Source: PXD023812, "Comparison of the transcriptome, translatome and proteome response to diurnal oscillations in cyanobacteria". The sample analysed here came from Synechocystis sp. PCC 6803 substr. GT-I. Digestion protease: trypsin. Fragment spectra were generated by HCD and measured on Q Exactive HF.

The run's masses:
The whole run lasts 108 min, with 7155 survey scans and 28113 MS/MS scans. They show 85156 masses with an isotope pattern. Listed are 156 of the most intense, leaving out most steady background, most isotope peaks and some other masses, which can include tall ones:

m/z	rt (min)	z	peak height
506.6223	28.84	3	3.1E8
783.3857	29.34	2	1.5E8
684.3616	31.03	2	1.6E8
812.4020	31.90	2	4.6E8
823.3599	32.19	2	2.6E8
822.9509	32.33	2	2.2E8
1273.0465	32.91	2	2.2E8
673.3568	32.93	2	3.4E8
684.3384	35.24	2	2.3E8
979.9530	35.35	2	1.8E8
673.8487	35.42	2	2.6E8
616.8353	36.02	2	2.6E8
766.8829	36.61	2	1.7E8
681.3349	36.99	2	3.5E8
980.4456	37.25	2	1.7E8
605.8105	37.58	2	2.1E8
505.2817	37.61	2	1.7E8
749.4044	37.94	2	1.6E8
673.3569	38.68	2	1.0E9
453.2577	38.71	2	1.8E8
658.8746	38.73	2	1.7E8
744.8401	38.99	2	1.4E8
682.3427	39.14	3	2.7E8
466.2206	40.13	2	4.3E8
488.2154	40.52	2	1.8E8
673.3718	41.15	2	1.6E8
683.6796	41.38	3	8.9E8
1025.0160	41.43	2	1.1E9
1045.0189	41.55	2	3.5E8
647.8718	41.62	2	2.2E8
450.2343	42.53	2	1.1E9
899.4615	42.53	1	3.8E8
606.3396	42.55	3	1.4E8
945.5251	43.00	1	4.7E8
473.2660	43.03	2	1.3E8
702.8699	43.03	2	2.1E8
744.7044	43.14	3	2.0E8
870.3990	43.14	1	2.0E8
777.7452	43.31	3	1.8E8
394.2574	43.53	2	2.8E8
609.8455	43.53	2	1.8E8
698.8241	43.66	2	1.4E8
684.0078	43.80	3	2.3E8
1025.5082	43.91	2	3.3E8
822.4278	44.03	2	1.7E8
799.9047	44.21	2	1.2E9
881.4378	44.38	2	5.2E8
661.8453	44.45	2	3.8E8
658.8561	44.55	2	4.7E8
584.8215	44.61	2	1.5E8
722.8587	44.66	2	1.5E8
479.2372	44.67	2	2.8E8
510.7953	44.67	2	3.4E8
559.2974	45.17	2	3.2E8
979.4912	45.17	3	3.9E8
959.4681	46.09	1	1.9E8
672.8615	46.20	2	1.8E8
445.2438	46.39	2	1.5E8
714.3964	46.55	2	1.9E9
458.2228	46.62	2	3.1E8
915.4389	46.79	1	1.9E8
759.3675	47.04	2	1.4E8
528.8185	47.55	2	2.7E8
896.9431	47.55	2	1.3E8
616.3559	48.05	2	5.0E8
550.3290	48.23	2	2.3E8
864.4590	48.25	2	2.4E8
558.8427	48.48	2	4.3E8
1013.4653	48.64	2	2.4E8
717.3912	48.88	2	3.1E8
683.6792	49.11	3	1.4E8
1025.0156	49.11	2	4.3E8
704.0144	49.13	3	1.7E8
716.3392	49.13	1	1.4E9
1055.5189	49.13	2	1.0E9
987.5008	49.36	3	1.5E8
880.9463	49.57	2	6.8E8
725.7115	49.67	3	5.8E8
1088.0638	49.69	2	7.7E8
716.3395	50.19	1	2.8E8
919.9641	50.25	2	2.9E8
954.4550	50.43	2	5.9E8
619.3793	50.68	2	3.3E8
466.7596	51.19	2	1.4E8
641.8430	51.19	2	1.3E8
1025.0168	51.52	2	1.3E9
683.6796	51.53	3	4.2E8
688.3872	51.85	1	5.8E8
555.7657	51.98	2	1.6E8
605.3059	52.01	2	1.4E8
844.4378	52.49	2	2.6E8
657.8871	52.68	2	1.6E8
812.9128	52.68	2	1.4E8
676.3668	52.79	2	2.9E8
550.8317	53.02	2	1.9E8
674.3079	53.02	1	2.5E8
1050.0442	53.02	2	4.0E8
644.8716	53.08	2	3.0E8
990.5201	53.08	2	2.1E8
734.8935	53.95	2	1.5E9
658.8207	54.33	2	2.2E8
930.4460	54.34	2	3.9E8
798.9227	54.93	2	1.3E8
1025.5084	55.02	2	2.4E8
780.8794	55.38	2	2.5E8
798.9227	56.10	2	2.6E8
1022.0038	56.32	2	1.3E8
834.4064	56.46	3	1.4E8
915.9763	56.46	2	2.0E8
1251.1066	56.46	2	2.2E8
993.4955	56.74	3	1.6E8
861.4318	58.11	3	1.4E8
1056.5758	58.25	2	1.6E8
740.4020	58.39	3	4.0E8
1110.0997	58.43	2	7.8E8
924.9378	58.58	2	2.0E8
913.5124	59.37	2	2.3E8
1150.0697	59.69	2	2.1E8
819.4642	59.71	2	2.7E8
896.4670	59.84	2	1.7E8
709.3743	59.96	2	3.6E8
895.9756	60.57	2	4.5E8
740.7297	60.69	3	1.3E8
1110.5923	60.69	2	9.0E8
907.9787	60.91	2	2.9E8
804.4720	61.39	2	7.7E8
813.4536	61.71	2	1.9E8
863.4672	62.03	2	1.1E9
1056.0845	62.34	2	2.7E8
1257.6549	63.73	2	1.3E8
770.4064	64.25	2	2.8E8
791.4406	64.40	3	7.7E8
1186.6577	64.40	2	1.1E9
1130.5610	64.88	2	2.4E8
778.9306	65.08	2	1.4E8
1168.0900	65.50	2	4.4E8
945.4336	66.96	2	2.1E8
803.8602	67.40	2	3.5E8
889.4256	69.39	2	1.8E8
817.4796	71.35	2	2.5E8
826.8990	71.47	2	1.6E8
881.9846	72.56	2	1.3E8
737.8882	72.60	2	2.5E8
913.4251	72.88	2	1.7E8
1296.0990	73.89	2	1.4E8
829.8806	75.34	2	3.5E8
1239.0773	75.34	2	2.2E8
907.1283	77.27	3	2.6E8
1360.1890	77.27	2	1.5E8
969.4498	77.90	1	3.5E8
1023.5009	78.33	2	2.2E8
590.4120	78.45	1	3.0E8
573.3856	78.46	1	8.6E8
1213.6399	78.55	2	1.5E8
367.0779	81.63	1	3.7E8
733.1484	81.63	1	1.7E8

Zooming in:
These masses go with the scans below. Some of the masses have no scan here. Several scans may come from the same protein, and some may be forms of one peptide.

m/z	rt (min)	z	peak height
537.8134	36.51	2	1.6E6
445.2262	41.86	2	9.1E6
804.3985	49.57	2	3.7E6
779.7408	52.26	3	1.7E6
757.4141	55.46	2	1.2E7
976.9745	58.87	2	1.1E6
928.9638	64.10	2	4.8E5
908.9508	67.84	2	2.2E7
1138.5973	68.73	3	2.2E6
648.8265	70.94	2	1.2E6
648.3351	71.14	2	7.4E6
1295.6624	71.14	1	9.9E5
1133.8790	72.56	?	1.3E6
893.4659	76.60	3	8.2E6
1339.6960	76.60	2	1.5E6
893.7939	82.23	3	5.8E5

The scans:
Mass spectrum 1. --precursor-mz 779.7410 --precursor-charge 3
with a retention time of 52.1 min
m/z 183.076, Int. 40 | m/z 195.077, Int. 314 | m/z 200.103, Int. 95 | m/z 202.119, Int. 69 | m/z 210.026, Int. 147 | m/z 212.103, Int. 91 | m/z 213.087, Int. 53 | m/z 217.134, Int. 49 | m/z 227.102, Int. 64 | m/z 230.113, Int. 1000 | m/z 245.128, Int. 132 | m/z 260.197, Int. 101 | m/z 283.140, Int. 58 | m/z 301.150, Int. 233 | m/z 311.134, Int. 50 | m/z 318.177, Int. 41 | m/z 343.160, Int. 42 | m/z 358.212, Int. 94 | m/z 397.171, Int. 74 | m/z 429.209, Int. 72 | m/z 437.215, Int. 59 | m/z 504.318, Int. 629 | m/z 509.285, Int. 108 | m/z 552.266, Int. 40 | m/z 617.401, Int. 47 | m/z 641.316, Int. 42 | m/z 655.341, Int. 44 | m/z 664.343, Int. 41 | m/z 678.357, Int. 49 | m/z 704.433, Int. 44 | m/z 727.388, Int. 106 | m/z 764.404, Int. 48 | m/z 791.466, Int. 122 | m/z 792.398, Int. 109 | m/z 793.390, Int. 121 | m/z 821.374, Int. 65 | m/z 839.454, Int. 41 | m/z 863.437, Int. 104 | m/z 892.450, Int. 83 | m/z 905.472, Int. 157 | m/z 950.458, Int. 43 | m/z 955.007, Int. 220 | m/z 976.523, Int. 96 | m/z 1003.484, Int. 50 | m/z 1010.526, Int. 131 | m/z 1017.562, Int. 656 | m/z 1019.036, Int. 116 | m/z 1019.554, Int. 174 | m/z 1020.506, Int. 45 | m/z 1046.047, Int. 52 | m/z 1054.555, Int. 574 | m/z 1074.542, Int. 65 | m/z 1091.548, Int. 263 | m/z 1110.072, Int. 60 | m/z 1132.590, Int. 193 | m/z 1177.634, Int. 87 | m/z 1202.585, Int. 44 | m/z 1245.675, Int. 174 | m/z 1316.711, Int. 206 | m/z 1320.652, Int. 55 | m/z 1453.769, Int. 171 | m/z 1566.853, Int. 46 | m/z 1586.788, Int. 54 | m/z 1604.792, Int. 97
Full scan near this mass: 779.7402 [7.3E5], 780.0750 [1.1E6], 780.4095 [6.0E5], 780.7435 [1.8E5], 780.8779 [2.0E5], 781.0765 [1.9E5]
Candidate: TQAQVDQLHALDPESSLPFIK
P(correct): 99%
Ion assignments: 260.197 y2, 504.318 y4, 617.401 y5, 704.433 y6, 791.466 y7, 1017.562 y9, 509.285 y9 2+, 1132.590 y10, 1245.675 y11, 1316.711 y12, 1453.769 y13, 727.388 y13 2+, 1566.853 y14, 905.472 y16 2+, 955.007 y17 2+, 1019.036 y18 2+, 1054.555 y19 2+, 230.113 b2, 301.150 b3, 429.209 b4, 1320.652 b12, 1010.526 y18-NH3 2+, 1046.047 y19-NH3 2+, 1110.072 y20-NH3 2+, 212.103 b2-H2O, 213.087 b2-NH3, 283.140 b3-H2O, 1074.542 b10-H2O, 202.119 a2, 200.103 internal QA, 217.134 internal PF-CO, 227.102 internal PE, 245.128 internal PF, 343.160 internal QVD, 358.212 internal LPF, 437.215 internal HALD

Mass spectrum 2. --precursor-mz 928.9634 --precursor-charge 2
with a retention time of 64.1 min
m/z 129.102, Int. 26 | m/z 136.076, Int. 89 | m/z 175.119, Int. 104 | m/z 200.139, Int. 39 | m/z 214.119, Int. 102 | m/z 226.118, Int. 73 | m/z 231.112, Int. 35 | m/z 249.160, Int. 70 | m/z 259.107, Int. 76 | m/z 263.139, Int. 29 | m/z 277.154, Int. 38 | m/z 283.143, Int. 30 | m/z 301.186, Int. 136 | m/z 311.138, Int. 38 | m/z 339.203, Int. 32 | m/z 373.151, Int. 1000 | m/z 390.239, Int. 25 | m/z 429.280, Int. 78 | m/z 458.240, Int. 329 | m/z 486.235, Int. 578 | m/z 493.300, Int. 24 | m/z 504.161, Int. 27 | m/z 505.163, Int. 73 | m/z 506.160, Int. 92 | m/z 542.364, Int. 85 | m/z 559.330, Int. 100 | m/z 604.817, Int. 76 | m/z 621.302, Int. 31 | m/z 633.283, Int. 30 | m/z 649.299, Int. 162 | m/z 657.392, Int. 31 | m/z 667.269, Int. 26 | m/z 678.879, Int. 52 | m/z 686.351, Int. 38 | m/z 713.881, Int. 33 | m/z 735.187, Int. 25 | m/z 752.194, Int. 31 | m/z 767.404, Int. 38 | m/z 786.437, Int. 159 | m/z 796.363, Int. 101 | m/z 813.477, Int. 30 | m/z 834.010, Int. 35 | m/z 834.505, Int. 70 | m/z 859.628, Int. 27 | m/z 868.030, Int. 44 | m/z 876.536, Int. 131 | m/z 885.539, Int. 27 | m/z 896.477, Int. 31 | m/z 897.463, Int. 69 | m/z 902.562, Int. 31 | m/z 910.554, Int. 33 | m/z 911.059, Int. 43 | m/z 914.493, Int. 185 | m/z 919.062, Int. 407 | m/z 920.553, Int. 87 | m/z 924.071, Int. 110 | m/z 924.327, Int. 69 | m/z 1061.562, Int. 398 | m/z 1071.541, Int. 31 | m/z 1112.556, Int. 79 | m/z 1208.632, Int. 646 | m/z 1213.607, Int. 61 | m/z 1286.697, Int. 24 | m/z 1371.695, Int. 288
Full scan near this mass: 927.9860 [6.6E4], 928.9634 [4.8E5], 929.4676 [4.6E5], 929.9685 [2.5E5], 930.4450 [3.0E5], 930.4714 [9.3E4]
Candidate: [-17.0265]-QFNLYFFQEDIKGPK
P(correct): 99%
Ion assignments: 301.186 y3, 429.280 y4, 542.364 y5, 657.392 y6, 786.437 y7, 914.493 y8, 1061.562 y9, 1208.632 y10, 604.817 y10 2+, 1371.695 y11, 686.351 y11 2+, 259.107 b2, 373.151 b3, 486.235 b4, 649.299 b5, 796.363 b6, 129.102 y1-H2O, 896.477 y8-H2O, 897.463 y8-NH3, 231.112 a2, 458.240 a4, 621.302 a5, 249.160 internal LY-CO, 277.154 internal LY, 283.143 internal YF-CO, 311.138 internal YF, 136.076 immonium Y

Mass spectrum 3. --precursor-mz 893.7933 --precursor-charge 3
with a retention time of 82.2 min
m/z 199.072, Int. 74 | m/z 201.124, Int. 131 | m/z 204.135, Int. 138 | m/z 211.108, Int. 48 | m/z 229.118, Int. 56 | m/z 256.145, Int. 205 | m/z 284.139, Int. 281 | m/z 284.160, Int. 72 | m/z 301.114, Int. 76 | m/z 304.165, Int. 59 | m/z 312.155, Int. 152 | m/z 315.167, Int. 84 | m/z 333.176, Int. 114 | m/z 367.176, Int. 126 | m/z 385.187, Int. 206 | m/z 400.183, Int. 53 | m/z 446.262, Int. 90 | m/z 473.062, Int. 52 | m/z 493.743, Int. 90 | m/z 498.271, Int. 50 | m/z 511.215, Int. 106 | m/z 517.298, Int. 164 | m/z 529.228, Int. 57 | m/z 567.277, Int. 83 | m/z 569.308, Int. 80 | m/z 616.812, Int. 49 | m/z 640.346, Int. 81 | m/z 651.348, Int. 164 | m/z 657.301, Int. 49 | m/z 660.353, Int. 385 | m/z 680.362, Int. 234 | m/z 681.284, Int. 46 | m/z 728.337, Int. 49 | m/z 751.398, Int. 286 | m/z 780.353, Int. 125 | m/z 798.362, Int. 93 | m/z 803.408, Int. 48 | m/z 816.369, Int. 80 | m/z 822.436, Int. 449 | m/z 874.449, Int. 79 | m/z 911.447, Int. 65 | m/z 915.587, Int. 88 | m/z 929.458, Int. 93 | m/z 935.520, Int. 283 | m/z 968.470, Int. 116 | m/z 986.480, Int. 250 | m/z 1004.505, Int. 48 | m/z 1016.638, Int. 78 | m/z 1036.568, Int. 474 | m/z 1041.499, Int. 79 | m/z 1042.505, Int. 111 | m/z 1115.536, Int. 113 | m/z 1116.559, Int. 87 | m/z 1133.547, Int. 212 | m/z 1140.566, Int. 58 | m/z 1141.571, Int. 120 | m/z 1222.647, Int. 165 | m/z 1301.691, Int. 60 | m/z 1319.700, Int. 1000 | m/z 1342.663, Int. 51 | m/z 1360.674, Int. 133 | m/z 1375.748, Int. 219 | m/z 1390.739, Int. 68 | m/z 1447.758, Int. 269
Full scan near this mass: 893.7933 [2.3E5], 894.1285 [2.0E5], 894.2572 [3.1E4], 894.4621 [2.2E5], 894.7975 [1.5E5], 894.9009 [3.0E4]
Candidate: EVGNQ[+0.9840]STVLGFVGAPWTLAAYAIEGK
P(correct): 65%
Alternative assignments: EVGN[+0.9840]QSTVLGFVGAPWTLAAYAIEGK 30%
Ion assignments (first sequence): 204.135 y2, 333.176 y3, 446.262 y4, 517.298 y5, 680.362 y6, 751.398 y7, 822.436 y8, 935.520 y9, 1036.568 y10, 1222.647 y11, 1319.700 y12, 660.353 y12 2+, 1390.739 y13, 1447.758 y14, 229.118 b2, 400.183 b4, 529.228 b5, 816.369 b8, 929.458 b9, 986.480 b10, 1133.547 b11, 1360.674 b14, 315.167 y3-H2O, 1301.691 y12-H2O, 651.348 y12-H2O 2+, 211.108 b2-H2O, 511.215 b5-H2O, 798.362 b8-H2O, 911.447 b9-H2O, 968.470 b10-H2O, 1115.536 b11-H2O, 1342.663 b14-H2O, 201.124 a2, 256.145 internal PW-CO, 284.139 internal PW, 301.114 internal GNQ[+0.9840], 304.165 internal GFV, 367.176 internal PWT-H2O, 385.187 internal PWT, 498.271 internal PWTL, 569.308 internal PWTLA, 640.346 internal PWTLAA

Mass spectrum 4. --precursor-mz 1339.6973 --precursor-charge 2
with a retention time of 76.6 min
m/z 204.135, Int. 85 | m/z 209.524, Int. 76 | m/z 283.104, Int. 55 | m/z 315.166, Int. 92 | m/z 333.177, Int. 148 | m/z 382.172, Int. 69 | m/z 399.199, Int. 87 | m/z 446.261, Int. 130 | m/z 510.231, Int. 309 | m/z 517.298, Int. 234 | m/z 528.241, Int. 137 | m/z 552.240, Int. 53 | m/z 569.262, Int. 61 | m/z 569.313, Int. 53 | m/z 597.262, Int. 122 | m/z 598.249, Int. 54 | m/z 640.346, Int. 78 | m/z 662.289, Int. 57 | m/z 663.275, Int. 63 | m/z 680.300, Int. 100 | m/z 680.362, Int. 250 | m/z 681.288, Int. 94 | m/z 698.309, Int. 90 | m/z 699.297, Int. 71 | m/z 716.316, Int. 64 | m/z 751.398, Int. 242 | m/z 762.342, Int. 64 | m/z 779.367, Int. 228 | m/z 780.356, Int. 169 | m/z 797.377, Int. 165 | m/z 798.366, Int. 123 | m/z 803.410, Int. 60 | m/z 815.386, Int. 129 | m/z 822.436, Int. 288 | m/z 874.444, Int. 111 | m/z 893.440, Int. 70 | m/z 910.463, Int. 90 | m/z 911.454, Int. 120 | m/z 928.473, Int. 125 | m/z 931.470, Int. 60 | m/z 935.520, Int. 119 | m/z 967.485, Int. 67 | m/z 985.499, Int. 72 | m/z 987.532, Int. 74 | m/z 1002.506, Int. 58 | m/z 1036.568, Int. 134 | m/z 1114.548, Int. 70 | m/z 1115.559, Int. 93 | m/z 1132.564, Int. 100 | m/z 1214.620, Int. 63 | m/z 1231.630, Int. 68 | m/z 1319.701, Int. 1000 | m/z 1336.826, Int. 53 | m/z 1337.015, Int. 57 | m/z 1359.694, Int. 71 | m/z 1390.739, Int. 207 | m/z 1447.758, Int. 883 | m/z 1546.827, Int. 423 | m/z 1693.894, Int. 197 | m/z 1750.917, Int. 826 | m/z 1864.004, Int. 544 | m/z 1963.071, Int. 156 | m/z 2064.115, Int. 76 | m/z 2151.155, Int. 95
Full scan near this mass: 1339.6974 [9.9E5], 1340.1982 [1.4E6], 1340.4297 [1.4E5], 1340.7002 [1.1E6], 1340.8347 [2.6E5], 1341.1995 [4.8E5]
Candidate: EVGNQSTVLGFVGAPWTLAAYAIEGK
P(correct): 99%
Ion assignments: 204.135 y2, 333.177 y3, 446.261 y4, 517.298 y5, 680.362 y6, 751.398 y7, 822.436 y8, 935.520 y9, 1036.568 y10, 1319.701 y12, 1390.739 y13, 1447.758 y14, 1546.827 y15, 1693.894 y16, 1750.917 y17, 1864.004 y18, 1963.071 y19, 2064.115 y20, 2151.155 y21, 528.241 b5, 716.316 b7, 815.386 b8, 928.473 b9, 985.499 b10, 1132.564 b11, 1231.630 b12, 1359.694 b14, 315.166 y3-H2O, 382.172 b4-H2O, 510.231 b5-H2O, 597.262 b6-H2O, 598.249 b6-NH3, 698.309 b7-H2O, 699.297 b7-NH3, 797.377 b8-H2O, 798.366 b8-NH3, 910.463 b9-H2O, 911.454 b9-NH3, 967.485 b10-H2O, 1114.548 b11-H2O, 399.199 internal VGNQ, 640.346 internal PWTLAA, 1115.559 b11-H2O iso1

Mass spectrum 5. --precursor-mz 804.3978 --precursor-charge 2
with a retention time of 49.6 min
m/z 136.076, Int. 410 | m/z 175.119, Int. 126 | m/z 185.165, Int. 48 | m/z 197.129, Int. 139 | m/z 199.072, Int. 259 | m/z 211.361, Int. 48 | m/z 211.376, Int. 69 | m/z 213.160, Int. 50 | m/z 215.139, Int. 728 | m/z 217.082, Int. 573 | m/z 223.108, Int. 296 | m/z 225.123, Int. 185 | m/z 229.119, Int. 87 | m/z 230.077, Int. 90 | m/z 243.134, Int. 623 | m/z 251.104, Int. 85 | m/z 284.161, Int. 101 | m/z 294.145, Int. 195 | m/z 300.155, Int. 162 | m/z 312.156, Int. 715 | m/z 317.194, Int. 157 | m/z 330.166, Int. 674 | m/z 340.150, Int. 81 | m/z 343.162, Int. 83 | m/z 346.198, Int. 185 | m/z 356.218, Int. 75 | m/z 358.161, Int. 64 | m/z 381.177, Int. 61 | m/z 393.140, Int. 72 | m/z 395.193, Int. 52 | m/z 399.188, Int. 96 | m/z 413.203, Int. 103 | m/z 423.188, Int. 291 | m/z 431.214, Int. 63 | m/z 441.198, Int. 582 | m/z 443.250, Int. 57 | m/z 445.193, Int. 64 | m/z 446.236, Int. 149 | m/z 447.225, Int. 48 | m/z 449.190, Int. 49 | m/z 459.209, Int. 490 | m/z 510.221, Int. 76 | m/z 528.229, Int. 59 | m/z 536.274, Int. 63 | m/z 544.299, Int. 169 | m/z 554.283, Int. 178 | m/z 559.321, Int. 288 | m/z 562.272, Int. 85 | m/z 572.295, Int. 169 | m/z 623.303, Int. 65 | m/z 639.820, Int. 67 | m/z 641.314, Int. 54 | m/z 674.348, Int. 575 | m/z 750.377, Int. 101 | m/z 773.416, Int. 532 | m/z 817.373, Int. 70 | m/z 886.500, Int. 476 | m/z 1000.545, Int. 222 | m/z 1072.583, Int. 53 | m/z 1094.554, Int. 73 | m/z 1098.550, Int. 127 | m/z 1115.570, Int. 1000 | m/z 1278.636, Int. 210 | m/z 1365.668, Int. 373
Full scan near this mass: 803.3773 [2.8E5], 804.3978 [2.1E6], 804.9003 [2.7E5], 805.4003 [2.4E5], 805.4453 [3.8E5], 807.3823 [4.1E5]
Candidate: no confident match
Seems to contain ions of: ELSYNNLVDLEAAR, 2+, precursor 803.91. Ions: 175.119 y1, 243.134 b2, 317.194 y3, 330.166 b3, 446.236 y4, 559.321 y5, 674.348 y6, 773.416 y7, 886.500 y8, 1000.545 y9

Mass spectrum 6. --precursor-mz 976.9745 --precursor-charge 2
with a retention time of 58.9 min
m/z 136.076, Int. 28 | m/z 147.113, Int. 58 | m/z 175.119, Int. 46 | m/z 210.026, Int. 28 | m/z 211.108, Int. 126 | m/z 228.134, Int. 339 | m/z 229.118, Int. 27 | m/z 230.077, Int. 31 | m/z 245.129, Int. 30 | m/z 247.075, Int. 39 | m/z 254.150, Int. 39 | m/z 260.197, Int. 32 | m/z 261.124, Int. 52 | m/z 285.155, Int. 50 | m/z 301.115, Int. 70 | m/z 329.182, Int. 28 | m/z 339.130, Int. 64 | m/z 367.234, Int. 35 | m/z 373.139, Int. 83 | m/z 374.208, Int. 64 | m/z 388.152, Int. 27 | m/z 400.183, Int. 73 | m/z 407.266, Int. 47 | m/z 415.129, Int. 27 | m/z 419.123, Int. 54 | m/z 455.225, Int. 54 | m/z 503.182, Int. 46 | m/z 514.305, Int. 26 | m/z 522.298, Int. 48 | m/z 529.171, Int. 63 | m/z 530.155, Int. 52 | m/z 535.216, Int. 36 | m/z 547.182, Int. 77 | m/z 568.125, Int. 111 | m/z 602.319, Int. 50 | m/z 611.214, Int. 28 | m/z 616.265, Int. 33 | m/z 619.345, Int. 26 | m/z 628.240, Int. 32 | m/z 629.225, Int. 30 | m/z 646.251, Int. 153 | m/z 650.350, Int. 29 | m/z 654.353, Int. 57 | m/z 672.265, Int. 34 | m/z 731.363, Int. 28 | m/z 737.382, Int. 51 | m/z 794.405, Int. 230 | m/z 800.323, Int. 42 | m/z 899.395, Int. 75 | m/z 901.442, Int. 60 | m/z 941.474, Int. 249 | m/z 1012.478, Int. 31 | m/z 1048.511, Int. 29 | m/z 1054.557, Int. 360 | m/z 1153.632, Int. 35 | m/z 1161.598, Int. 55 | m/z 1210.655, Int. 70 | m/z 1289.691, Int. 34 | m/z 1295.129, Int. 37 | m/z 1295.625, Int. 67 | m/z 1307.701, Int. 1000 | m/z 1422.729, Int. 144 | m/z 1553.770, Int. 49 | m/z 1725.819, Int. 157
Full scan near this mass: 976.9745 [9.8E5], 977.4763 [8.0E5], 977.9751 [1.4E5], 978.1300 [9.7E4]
Candidate: VQGN[+0.9840]MDPGVLFGSQDFIK
P(correct): 99%
Ion assignments: 147.113 y1, 260.197 y2, 407.266 y3, 522.298 y4, 650.350 y5, 737.382 y6, 794.405 y7, 941.474 y8, 1054.557 y9, 1153.632 y10, 1210.655 y11, 1307.701 y12, 654.353 y12 2+, 1422.729 y13, 1553.770 y14, 1725.819 y16, 228.134 b2, 285.155 b3, 400.183 b4, 646.251 b6, 800.323 b8, 899.395 b9, 1012.478 b10, 1289.691 y12-H2O, 211.108 b2-NH3, 628.240 b6-H2O, 629.225 b6-NH3, 247.075 internal N[+0.9840]M, 254.150 internal PGV, 301.115 internal QGN[+0.9840], 367.234 internal PGVL, 419.123 internal GN[+0.9840]MD, 514.305 internal PGVLF

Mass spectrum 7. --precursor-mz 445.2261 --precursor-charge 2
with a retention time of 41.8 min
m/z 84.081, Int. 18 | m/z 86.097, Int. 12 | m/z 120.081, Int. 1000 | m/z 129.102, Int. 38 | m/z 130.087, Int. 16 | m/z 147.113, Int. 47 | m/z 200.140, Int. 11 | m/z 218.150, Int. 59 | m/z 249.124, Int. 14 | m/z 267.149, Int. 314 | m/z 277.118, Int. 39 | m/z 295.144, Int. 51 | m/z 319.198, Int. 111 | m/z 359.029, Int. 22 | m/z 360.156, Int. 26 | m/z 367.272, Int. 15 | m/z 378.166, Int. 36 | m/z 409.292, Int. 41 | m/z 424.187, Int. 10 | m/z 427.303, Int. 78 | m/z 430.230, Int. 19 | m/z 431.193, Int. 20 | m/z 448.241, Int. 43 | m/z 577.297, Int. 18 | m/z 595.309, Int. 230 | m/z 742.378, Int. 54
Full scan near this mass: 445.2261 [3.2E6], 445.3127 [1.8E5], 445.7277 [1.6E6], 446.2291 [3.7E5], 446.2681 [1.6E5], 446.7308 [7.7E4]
Candidate: FFFETAK
P(correct): 99%
Ion assignments: 147.113 y1, 218.150 y2, 319.198 y3, 448.241 y4, 595.309 y5, 742.378 y6, 295.144 b2, 129.102 y1-H2O, 130.087 y1-NH3, 200.140 y2-H2O, 430.230 y4-H2O, 577.297 y5-H2O, 267.149 a2, 249.124 internal FE-CO, 277.118 internal FE, 360.156 internal FET-H2O, 378.166 internal FET, 424.187 internal FFE, 84.081 immonium K-NH3, 120.081 immonium F

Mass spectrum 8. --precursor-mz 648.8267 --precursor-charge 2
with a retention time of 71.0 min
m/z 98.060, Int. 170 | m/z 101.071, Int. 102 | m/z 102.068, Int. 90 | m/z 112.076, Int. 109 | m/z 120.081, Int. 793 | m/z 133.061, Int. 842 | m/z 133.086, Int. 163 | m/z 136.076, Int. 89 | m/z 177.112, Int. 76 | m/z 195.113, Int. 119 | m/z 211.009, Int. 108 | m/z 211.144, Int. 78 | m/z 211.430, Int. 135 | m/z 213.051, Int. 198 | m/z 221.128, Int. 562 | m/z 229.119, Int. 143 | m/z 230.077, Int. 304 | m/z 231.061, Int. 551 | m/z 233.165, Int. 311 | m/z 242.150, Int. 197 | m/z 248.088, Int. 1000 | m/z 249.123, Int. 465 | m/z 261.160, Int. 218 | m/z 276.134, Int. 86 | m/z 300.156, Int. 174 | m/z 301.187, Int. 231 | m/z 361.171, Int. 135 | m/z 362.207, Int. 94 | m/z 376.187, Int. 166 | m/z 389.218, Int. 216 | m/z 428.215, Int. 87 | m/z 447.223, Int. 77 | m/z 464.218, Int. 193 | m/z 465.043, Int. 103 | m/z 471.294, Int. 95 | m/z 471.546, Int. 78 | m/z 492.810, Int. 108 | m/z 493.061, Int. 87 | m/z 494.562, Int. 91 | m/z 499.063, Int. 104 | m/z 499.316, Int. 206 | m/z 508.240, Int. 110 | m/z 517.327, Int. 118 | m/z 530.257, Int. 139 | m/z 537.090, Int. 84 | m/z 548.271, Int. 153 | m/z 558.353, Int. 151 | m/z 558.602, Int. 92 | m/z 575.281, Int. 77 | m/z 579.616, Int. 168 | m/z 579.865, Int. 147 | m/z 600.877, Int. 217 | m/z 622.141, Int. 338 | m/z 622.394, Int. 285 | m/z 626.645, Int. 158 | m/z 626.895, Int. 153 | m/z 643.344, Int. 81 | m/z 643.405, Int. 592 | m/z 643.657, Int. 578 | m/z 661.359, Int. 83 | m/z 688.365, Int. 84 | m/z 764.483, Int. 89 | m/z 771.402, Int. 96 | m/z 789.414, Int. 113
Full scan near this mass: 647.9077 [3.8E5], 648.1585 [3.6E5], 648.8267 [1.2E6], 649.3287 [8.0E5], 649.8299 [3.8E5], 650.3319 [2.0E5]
Candidate: TFLN[+0.9840]ALQFIDN
P(correct): 98%
Ion assignments: 133.061 y1, 248.088 y2, 361.171 y3, 508.240 y4, 249.123 b2, 362.207 b3, 548.271 b5, 661.359 b6, 789.414 b7, 230.077 y2-H2O, 231.061 y2-NH3, 530.257 b5-H2O, 643.344 b6-H2O, 771.402 b7-H2O, 221.128 a2, 229.119 internal LN[+0.9840], 233.165 internal FL-CO, 242.150 internal LQ, 261.160 internal FL, 276.134 internal QF, 300.156 internal LN[+0.9840]A, 376.187 internal FLN[+0.9840], 389.218 internal LQF, 428.215 internal N[+0.9840]ALQ, 447.223 internal FLN[+0.9840]A, 101.071 immonium Q, 120.081 immonium F

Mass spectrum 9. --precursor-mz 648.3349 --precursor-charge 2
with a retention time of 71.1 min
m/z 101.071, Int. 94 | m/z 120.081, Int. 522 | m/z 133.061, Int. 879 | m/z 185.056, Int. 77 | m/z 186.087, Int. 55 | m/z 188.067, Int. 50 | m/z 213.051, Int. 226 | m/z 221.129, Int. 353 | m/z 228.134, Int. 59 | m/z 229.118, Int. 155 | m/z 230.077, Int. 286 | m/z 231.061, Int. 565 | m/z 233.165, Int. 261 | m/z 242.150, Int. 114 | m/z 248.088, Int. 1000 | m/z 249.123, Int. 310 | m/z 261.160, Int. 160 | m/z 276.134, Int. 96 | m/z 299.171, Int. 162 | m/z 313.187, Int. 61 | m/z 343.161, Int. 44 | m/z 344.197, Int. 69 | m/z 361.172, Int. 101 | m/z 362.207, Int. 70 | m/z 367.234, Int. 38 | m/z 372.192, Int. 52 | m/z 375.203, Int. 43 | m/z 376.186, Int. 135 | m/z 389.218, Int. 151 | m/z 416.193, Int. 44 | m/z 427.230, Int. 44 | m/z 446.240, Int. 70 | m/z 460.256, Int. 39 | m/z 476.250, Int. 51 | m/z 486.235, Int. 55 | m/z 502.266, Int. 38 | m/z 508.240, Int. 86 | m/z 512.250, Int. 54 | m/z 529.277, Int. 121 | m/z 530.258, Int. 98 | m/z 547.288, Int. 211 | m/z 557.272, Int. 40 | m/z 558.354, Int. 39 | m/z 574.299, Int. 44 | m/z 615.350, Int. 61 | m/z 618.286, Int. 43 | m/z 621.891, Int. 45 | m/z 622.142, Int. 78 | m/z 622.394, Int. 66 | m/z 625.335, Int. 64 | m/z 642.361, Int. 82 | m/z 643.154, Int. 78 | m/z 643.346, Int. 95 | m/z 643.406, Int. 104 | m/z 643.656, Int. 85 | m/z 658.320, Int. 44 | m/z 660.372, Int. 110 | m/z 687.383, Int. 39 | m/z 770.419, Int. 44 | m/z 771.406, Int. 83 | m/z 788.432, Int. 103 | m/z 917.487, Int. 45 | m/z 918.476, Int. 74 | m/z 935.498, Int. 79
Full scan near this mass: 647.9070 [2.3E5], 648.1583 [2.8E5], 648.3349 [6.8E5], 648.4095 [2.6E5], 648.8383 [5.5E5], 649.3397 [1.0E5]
Against scan 8, this peptide measures about 0.98 Da lighter. Shared peaks include scan 8's b2, b3, y1, y2, y3 and y4. Shifted by that mass: scan 8's b5 to 547.288, b6 to 660.372, b7 to 788.432.
Candidate: TFLNALQFIDN
P(correct): 99%
Ion assignments: 133.061 y1, 248.088 y2, 361.172 y3, 508.240 y4, 249.123 b2, 362.207 b3, 476.250 b4, 547.288 b5, 660.372 b6, 788.432 b7, 935.498 b8, 230.077 y2-H2O, 231.061 y2-NH3, 343.161 y3-H2O, 618.286 y5-H2O, 344.197 b3-H2O, 529.277 b5-H2O, 530.258 b5-NH3, 642.361 b6-H2O, 643.346 b6-NH3, 770.419 b7-H2O, 771.406 b7-NH3, 917.487 b8-H2O, 918.476 b8-NH3, 221.129 a2, 186.087 internal NA, 228.134 internal LN, 229.118 internal ID, 233.165 internal FL-CO, 242.150 internal LQ, 261.160 internal FL, 276.134 internal QF, 299.171 internal LNA, 313.187 internal ALQ, 375.203 internal FLN, 376.186 internal FID, 389.218 internal LQF, 427.230 internal NALQ, 446.240 internal FLNA, 460.256 internal ALQF, 101.071 immonium Q, 120.081 immonium F

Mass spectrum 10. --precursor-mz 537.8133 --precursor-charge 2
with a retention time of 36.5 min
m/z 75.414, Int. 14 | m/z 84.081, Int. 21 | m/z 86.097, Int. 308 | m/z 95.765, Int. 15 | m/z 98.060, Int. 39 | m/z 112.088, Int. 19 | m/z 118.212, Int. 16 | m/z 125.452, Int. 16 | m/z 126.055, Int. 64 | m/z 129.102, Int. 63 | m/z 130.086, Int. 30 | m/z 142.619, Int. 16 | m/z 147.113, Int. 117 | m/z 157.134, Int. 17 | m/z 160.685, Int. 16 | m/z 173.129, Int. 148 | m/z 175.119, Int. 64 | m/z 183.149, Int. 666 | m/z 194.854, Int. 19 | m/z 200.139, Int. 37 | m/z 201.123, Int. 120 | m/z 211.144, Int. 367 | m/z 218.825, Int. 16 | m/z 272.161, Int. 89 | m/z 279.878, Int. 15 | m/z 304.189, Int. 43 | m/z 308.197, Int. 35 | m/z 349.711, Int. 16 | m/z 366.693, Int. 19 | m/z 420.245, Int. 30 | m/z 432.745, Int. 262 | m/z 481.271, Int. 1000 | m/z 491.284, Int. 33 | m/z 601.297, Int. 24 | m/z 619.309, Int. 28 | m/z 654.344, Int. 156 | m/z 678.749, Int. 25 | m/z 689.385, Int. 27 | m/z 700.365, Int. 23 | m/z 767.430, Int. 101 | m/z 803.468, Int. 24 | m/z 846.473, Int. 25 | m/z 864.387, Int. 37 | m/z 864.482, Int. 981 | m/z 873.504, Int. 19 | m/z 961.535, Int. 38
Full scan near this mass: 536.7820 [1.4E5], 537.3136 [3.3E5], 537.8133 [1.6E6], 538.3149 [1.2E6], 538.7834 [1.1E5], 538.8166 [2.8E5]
Candidate: LPPLYASSVK
P(correct): 99%
Ion assignments: 147.113 y1, 420.245 y4, 491.284 y5, 654.344 y6, 767.430 y7, 864.482 y8, 432.745 y8 2+, 961.535 y9, 481.271 y9 2+, 211.144 b2, 308.197 b3, 129.102 y1-H2O, 130.086 y1-NH3, 846.473 y8-H2O, 183.149 a2, 619.309 internal PLYASS, 84.081 immonium K-NH3, 86.097 immonium L/I

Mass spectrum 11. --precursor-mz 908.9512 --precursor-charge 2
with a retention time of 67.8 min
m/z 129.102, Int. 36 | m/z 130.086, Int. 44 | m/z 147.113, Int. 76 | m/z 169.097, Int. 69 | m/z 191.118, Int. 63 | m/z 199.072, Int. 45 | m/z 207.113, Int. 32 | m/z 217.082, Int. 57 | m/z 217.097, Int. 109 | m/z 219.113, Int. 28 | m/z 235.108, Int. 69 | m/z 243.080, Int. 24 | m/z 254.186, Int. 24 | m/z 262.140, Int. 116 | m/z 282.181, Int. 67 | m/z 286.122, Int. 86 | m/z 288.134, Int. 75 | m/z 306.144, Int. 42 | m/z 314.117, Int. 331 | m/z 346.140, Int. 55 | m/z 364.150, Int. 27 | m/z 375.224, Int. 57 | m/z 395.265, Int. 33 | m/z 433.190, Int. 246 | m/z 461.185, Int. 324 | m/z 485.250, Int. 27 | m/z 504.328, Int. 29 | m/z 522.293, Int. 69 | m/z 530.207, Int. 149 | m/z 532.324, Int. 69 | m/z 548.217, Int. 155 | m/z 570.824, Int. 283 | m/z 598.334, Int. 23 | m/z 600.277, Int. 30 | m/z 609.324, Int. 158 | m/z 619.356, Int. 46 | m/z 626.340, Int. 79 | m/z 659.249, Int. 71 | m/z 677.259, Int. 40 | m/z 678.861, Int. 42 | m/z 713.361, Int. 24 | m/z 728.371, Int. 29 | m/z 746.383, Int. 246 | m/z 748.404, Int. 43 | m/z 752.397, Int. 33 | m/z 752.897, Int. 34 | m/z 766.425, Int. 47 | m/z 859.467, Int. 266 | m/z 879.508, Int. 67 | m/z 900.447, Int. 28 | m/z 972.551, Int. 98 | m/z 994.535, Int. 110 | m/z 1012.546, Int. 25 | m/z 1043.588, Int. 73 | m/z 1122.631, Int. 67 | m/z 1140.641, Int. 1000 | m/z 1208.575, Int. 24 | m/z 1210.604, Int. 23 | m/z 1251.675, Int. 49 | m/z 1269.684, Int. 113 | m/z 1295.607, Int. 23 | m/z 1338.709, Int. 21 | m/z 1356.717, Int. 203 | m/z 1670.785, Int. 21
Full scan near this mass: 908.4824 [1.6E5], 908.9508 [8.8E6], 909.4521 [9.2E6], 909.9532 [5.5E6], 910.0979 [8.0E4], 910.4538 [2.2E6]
Candidate: [-17.0265]-QMAFSEPAILHSFLDK
P(correct): 99%
Ion assignments: 147.113 y1, 262.140 y2, 375.224 y3, 522.293 y4, 609.324 y5, 746.383 y6, 859.467 y7, 972.551 y8, 1043.588 y9, 1140.641 y10, 570.824 y10 2+, 1269.684 y11, 1356.717 y12, 678.861 y12 2+, 752.397 y13 2+, 243.080 b2, 314.117 b3, 461.185 b4, 548.217 b5, 677.259 b6, 1208.575 b11, 1295.607 b12, 1670.785 b15, 129.102 y1-H2O, 130.086 y1-NH3, 728.371 y6-H2O, 1122.631 y10-H2O, 1251.675 y11-H2O, 626.340 y11-H2O 2+, 1338.709 y12-H2O, 530.207 b5-H2O, 659.249 b6-H2O, 286.122 a3, 433.190 a4, 169.097 internal PA, 191.118 internal AF-CO, 199.072 internal SE-H2O, 207.113 internal FS-CO, 217.082 internal SE, 217.097 internal FS-H2O, 219.113 internal AF, 235.108 internal FS, 282.181 internal PAI, 288.134 internal AFS-H2O, 306.144 internal AFS, 346.140 internal FSE-H2O, 364.150 internal FSE, 395.265 internal PAIL, 485.250 internal LHSF, 532.324 internal PAILH, 619.356 internal PAILHS, 752.897 y13 2+ iso1

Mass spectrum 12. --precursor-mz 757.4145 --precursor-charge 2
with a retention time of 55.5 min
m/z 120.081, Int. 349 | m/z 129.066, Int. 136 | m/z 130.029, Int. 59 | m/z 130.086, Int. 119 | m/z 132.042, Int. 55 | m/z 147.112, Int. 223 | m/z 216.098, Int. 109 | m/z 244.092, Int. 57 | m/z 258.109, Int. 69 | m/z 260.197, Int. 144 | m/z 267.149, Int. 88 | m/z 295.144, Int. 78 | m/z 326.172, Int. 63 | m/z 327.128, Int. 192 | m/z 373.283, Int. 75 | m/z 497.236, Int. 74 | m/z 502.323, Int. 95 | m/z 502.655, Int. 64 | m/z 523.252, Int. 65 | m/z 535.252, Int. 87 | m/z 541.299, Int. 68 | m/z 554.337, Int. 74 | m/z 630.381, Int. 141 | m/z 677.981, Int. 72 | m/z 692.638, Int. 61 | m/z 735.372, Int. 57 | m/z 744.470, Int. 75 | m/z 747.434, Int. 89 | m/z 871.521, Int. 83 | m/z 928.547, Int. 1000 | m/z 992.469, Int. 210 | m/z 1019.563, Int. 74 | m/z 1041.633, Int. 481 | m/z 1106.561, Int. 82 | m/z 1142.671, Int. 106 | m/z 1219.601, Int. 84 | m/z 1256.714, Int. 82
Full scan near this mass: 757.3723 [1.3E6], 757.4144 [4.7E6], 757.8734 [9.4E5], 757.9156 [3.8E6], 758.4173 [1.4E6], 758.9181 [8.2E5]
Candidate: GAENTLGQIQELLK
P(correct): 99%
Ion assignments: 147.112 y1, 260.197 y2, 373.283 y3, 502.323 y4, 630.381 y5, 871.521 y7, 928.547 y8, 1041.633 y9, 1142.671 y10, 1256.714 y11, 129.066 b2, 258.109 b3, 130.086 y1-NH3, 216.098 internal NT, 244.092 internal EN

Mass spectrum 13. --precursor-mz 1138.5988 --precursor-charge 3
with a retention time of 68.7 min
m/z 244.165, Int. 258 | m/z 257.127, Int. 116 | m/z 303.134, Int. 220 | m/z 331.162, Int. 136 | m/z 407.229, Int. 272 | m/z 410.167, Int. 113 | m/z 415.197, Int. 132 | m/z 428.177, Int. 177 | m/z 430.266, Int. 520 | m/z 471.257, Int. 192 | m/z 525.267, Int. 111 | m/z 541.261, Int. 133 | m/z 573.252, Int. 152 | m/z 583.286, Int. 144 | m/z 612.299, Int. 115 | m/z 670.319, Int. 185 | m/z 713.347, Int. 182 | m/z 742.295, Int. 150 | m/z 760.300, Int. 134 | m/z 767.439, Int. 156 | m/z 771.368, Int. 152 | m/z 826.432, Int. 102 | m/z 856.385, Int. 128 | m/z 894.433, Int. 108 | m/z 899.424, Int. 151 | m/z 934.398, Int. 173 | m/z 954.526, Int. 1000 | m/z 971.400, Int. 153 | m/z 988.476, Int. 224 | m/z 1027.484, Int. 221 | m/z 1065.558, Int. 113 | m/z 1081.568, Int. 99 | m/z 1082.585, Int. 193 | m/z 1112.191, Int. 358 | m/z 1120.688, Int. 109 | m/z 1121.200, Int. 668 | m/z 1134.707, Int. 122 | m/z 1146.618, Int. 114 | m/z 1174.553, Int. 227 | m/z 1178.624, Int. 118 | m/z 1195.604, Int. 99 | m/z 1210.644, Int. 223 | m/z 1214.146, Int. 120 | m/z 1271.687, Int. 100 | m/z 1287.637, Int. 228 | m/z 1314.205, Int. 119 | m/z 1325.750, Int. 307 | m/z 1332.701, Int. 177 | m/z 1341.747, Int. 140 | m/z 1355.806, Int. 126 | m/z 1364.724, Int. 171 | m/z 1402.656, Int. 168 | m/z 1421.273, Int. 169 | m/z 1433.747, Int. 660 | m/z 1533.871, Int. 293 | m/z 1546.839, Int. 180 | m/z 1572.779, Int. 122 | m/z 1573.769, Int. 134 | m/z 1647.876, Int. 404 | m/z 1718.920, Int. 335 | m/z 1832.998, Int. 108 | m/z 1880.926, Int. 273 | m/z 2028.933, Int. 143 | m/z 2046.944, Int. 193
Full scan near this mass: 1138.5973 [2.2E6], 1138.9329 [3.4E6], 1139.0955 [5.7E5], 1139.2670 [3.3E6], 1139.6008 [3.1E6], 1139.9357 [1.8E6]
Candidate: SLDQELTSLAGTLHDGLEPLLQQPGQLEPSVK
P(correct): 90%
Ion assignments: 430.266 y4, 954.526 y9, 1082.585 y10, 1210.644 y11, 1533.871 y14, 767.439 y14 2+, 1832.998 y17, 1178.624 y22 2+, 1214.146 y23 2+, 1314.205 y25 2+, 1364.724 y26 2+, 1421.273 y27 2+, 573.252 b5, 1880.926 b18, 1065.558 y10-NH3, 525.267 internal PGQLE

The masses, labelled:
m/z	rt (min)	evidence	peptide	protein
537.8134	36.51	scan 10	LPPLYASSVK	Slr1505 protein (P73943)
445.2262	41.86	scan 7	FFFETAK	hemE
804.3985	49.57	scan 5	unlabelled	-
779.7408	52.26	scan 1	TQAQVDQLHALDPESSLPFIK	hemE
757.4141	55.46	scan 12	GAENTLGQIQELLK	Slr1505 protein (P73943)
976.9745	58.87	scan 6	VQGN[+0.9840]MDPGVLFGSQDFIK	hemE
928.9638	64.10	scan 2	[-17.0265]-QFNLYFFQEDIKGPK	Sll0272 protein (P74394)
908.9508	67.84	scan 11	[-17.0265]-QMAFSEPAILHSFLDK	hemE
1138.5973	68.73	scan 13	SLDQELTSLAGTLHDGLEPLLQQPGQLEPSVK	histidine kinase (Q55941)
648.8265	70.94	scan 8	TFLN[+0.9840]ALQFIDN	Sll1089 protein (P74251)
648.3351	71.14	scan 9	TFLNALQFIDN	Sll1089 protein (P74251)
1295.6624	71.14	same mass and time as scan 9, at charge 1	TFLNALQFIDN	Sll1089 protein (P74251)
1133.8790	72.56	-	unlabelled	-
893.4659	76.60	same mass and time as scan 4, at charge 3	EVGNQSTVLGFVGAPWTLAAYAIEGK	hemE
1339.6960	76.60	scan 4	EVGNQSTVLGFVGAPWTLAAYAIEGK	hemE
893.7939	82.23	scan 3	EVGNQ[+0.9840]STVLGFVGAPWTLAAYAIEGK (site uncertain)	hemE

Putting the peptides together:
- Scans 1, 3, 4, 6, 7 and 11: 5 peptides of Uroporphyrinogen decarboxylase (hemE, P54224). These scans cover residues 106-126, 135-160, 170-185, 287-304 and 338-344 of its 350 residues.
- Scans 10 and 12: 2 peptides of Slr1505 protein (slr1505, P73943). These scans cover residues 57-66 and 115-128 of its 198 residues.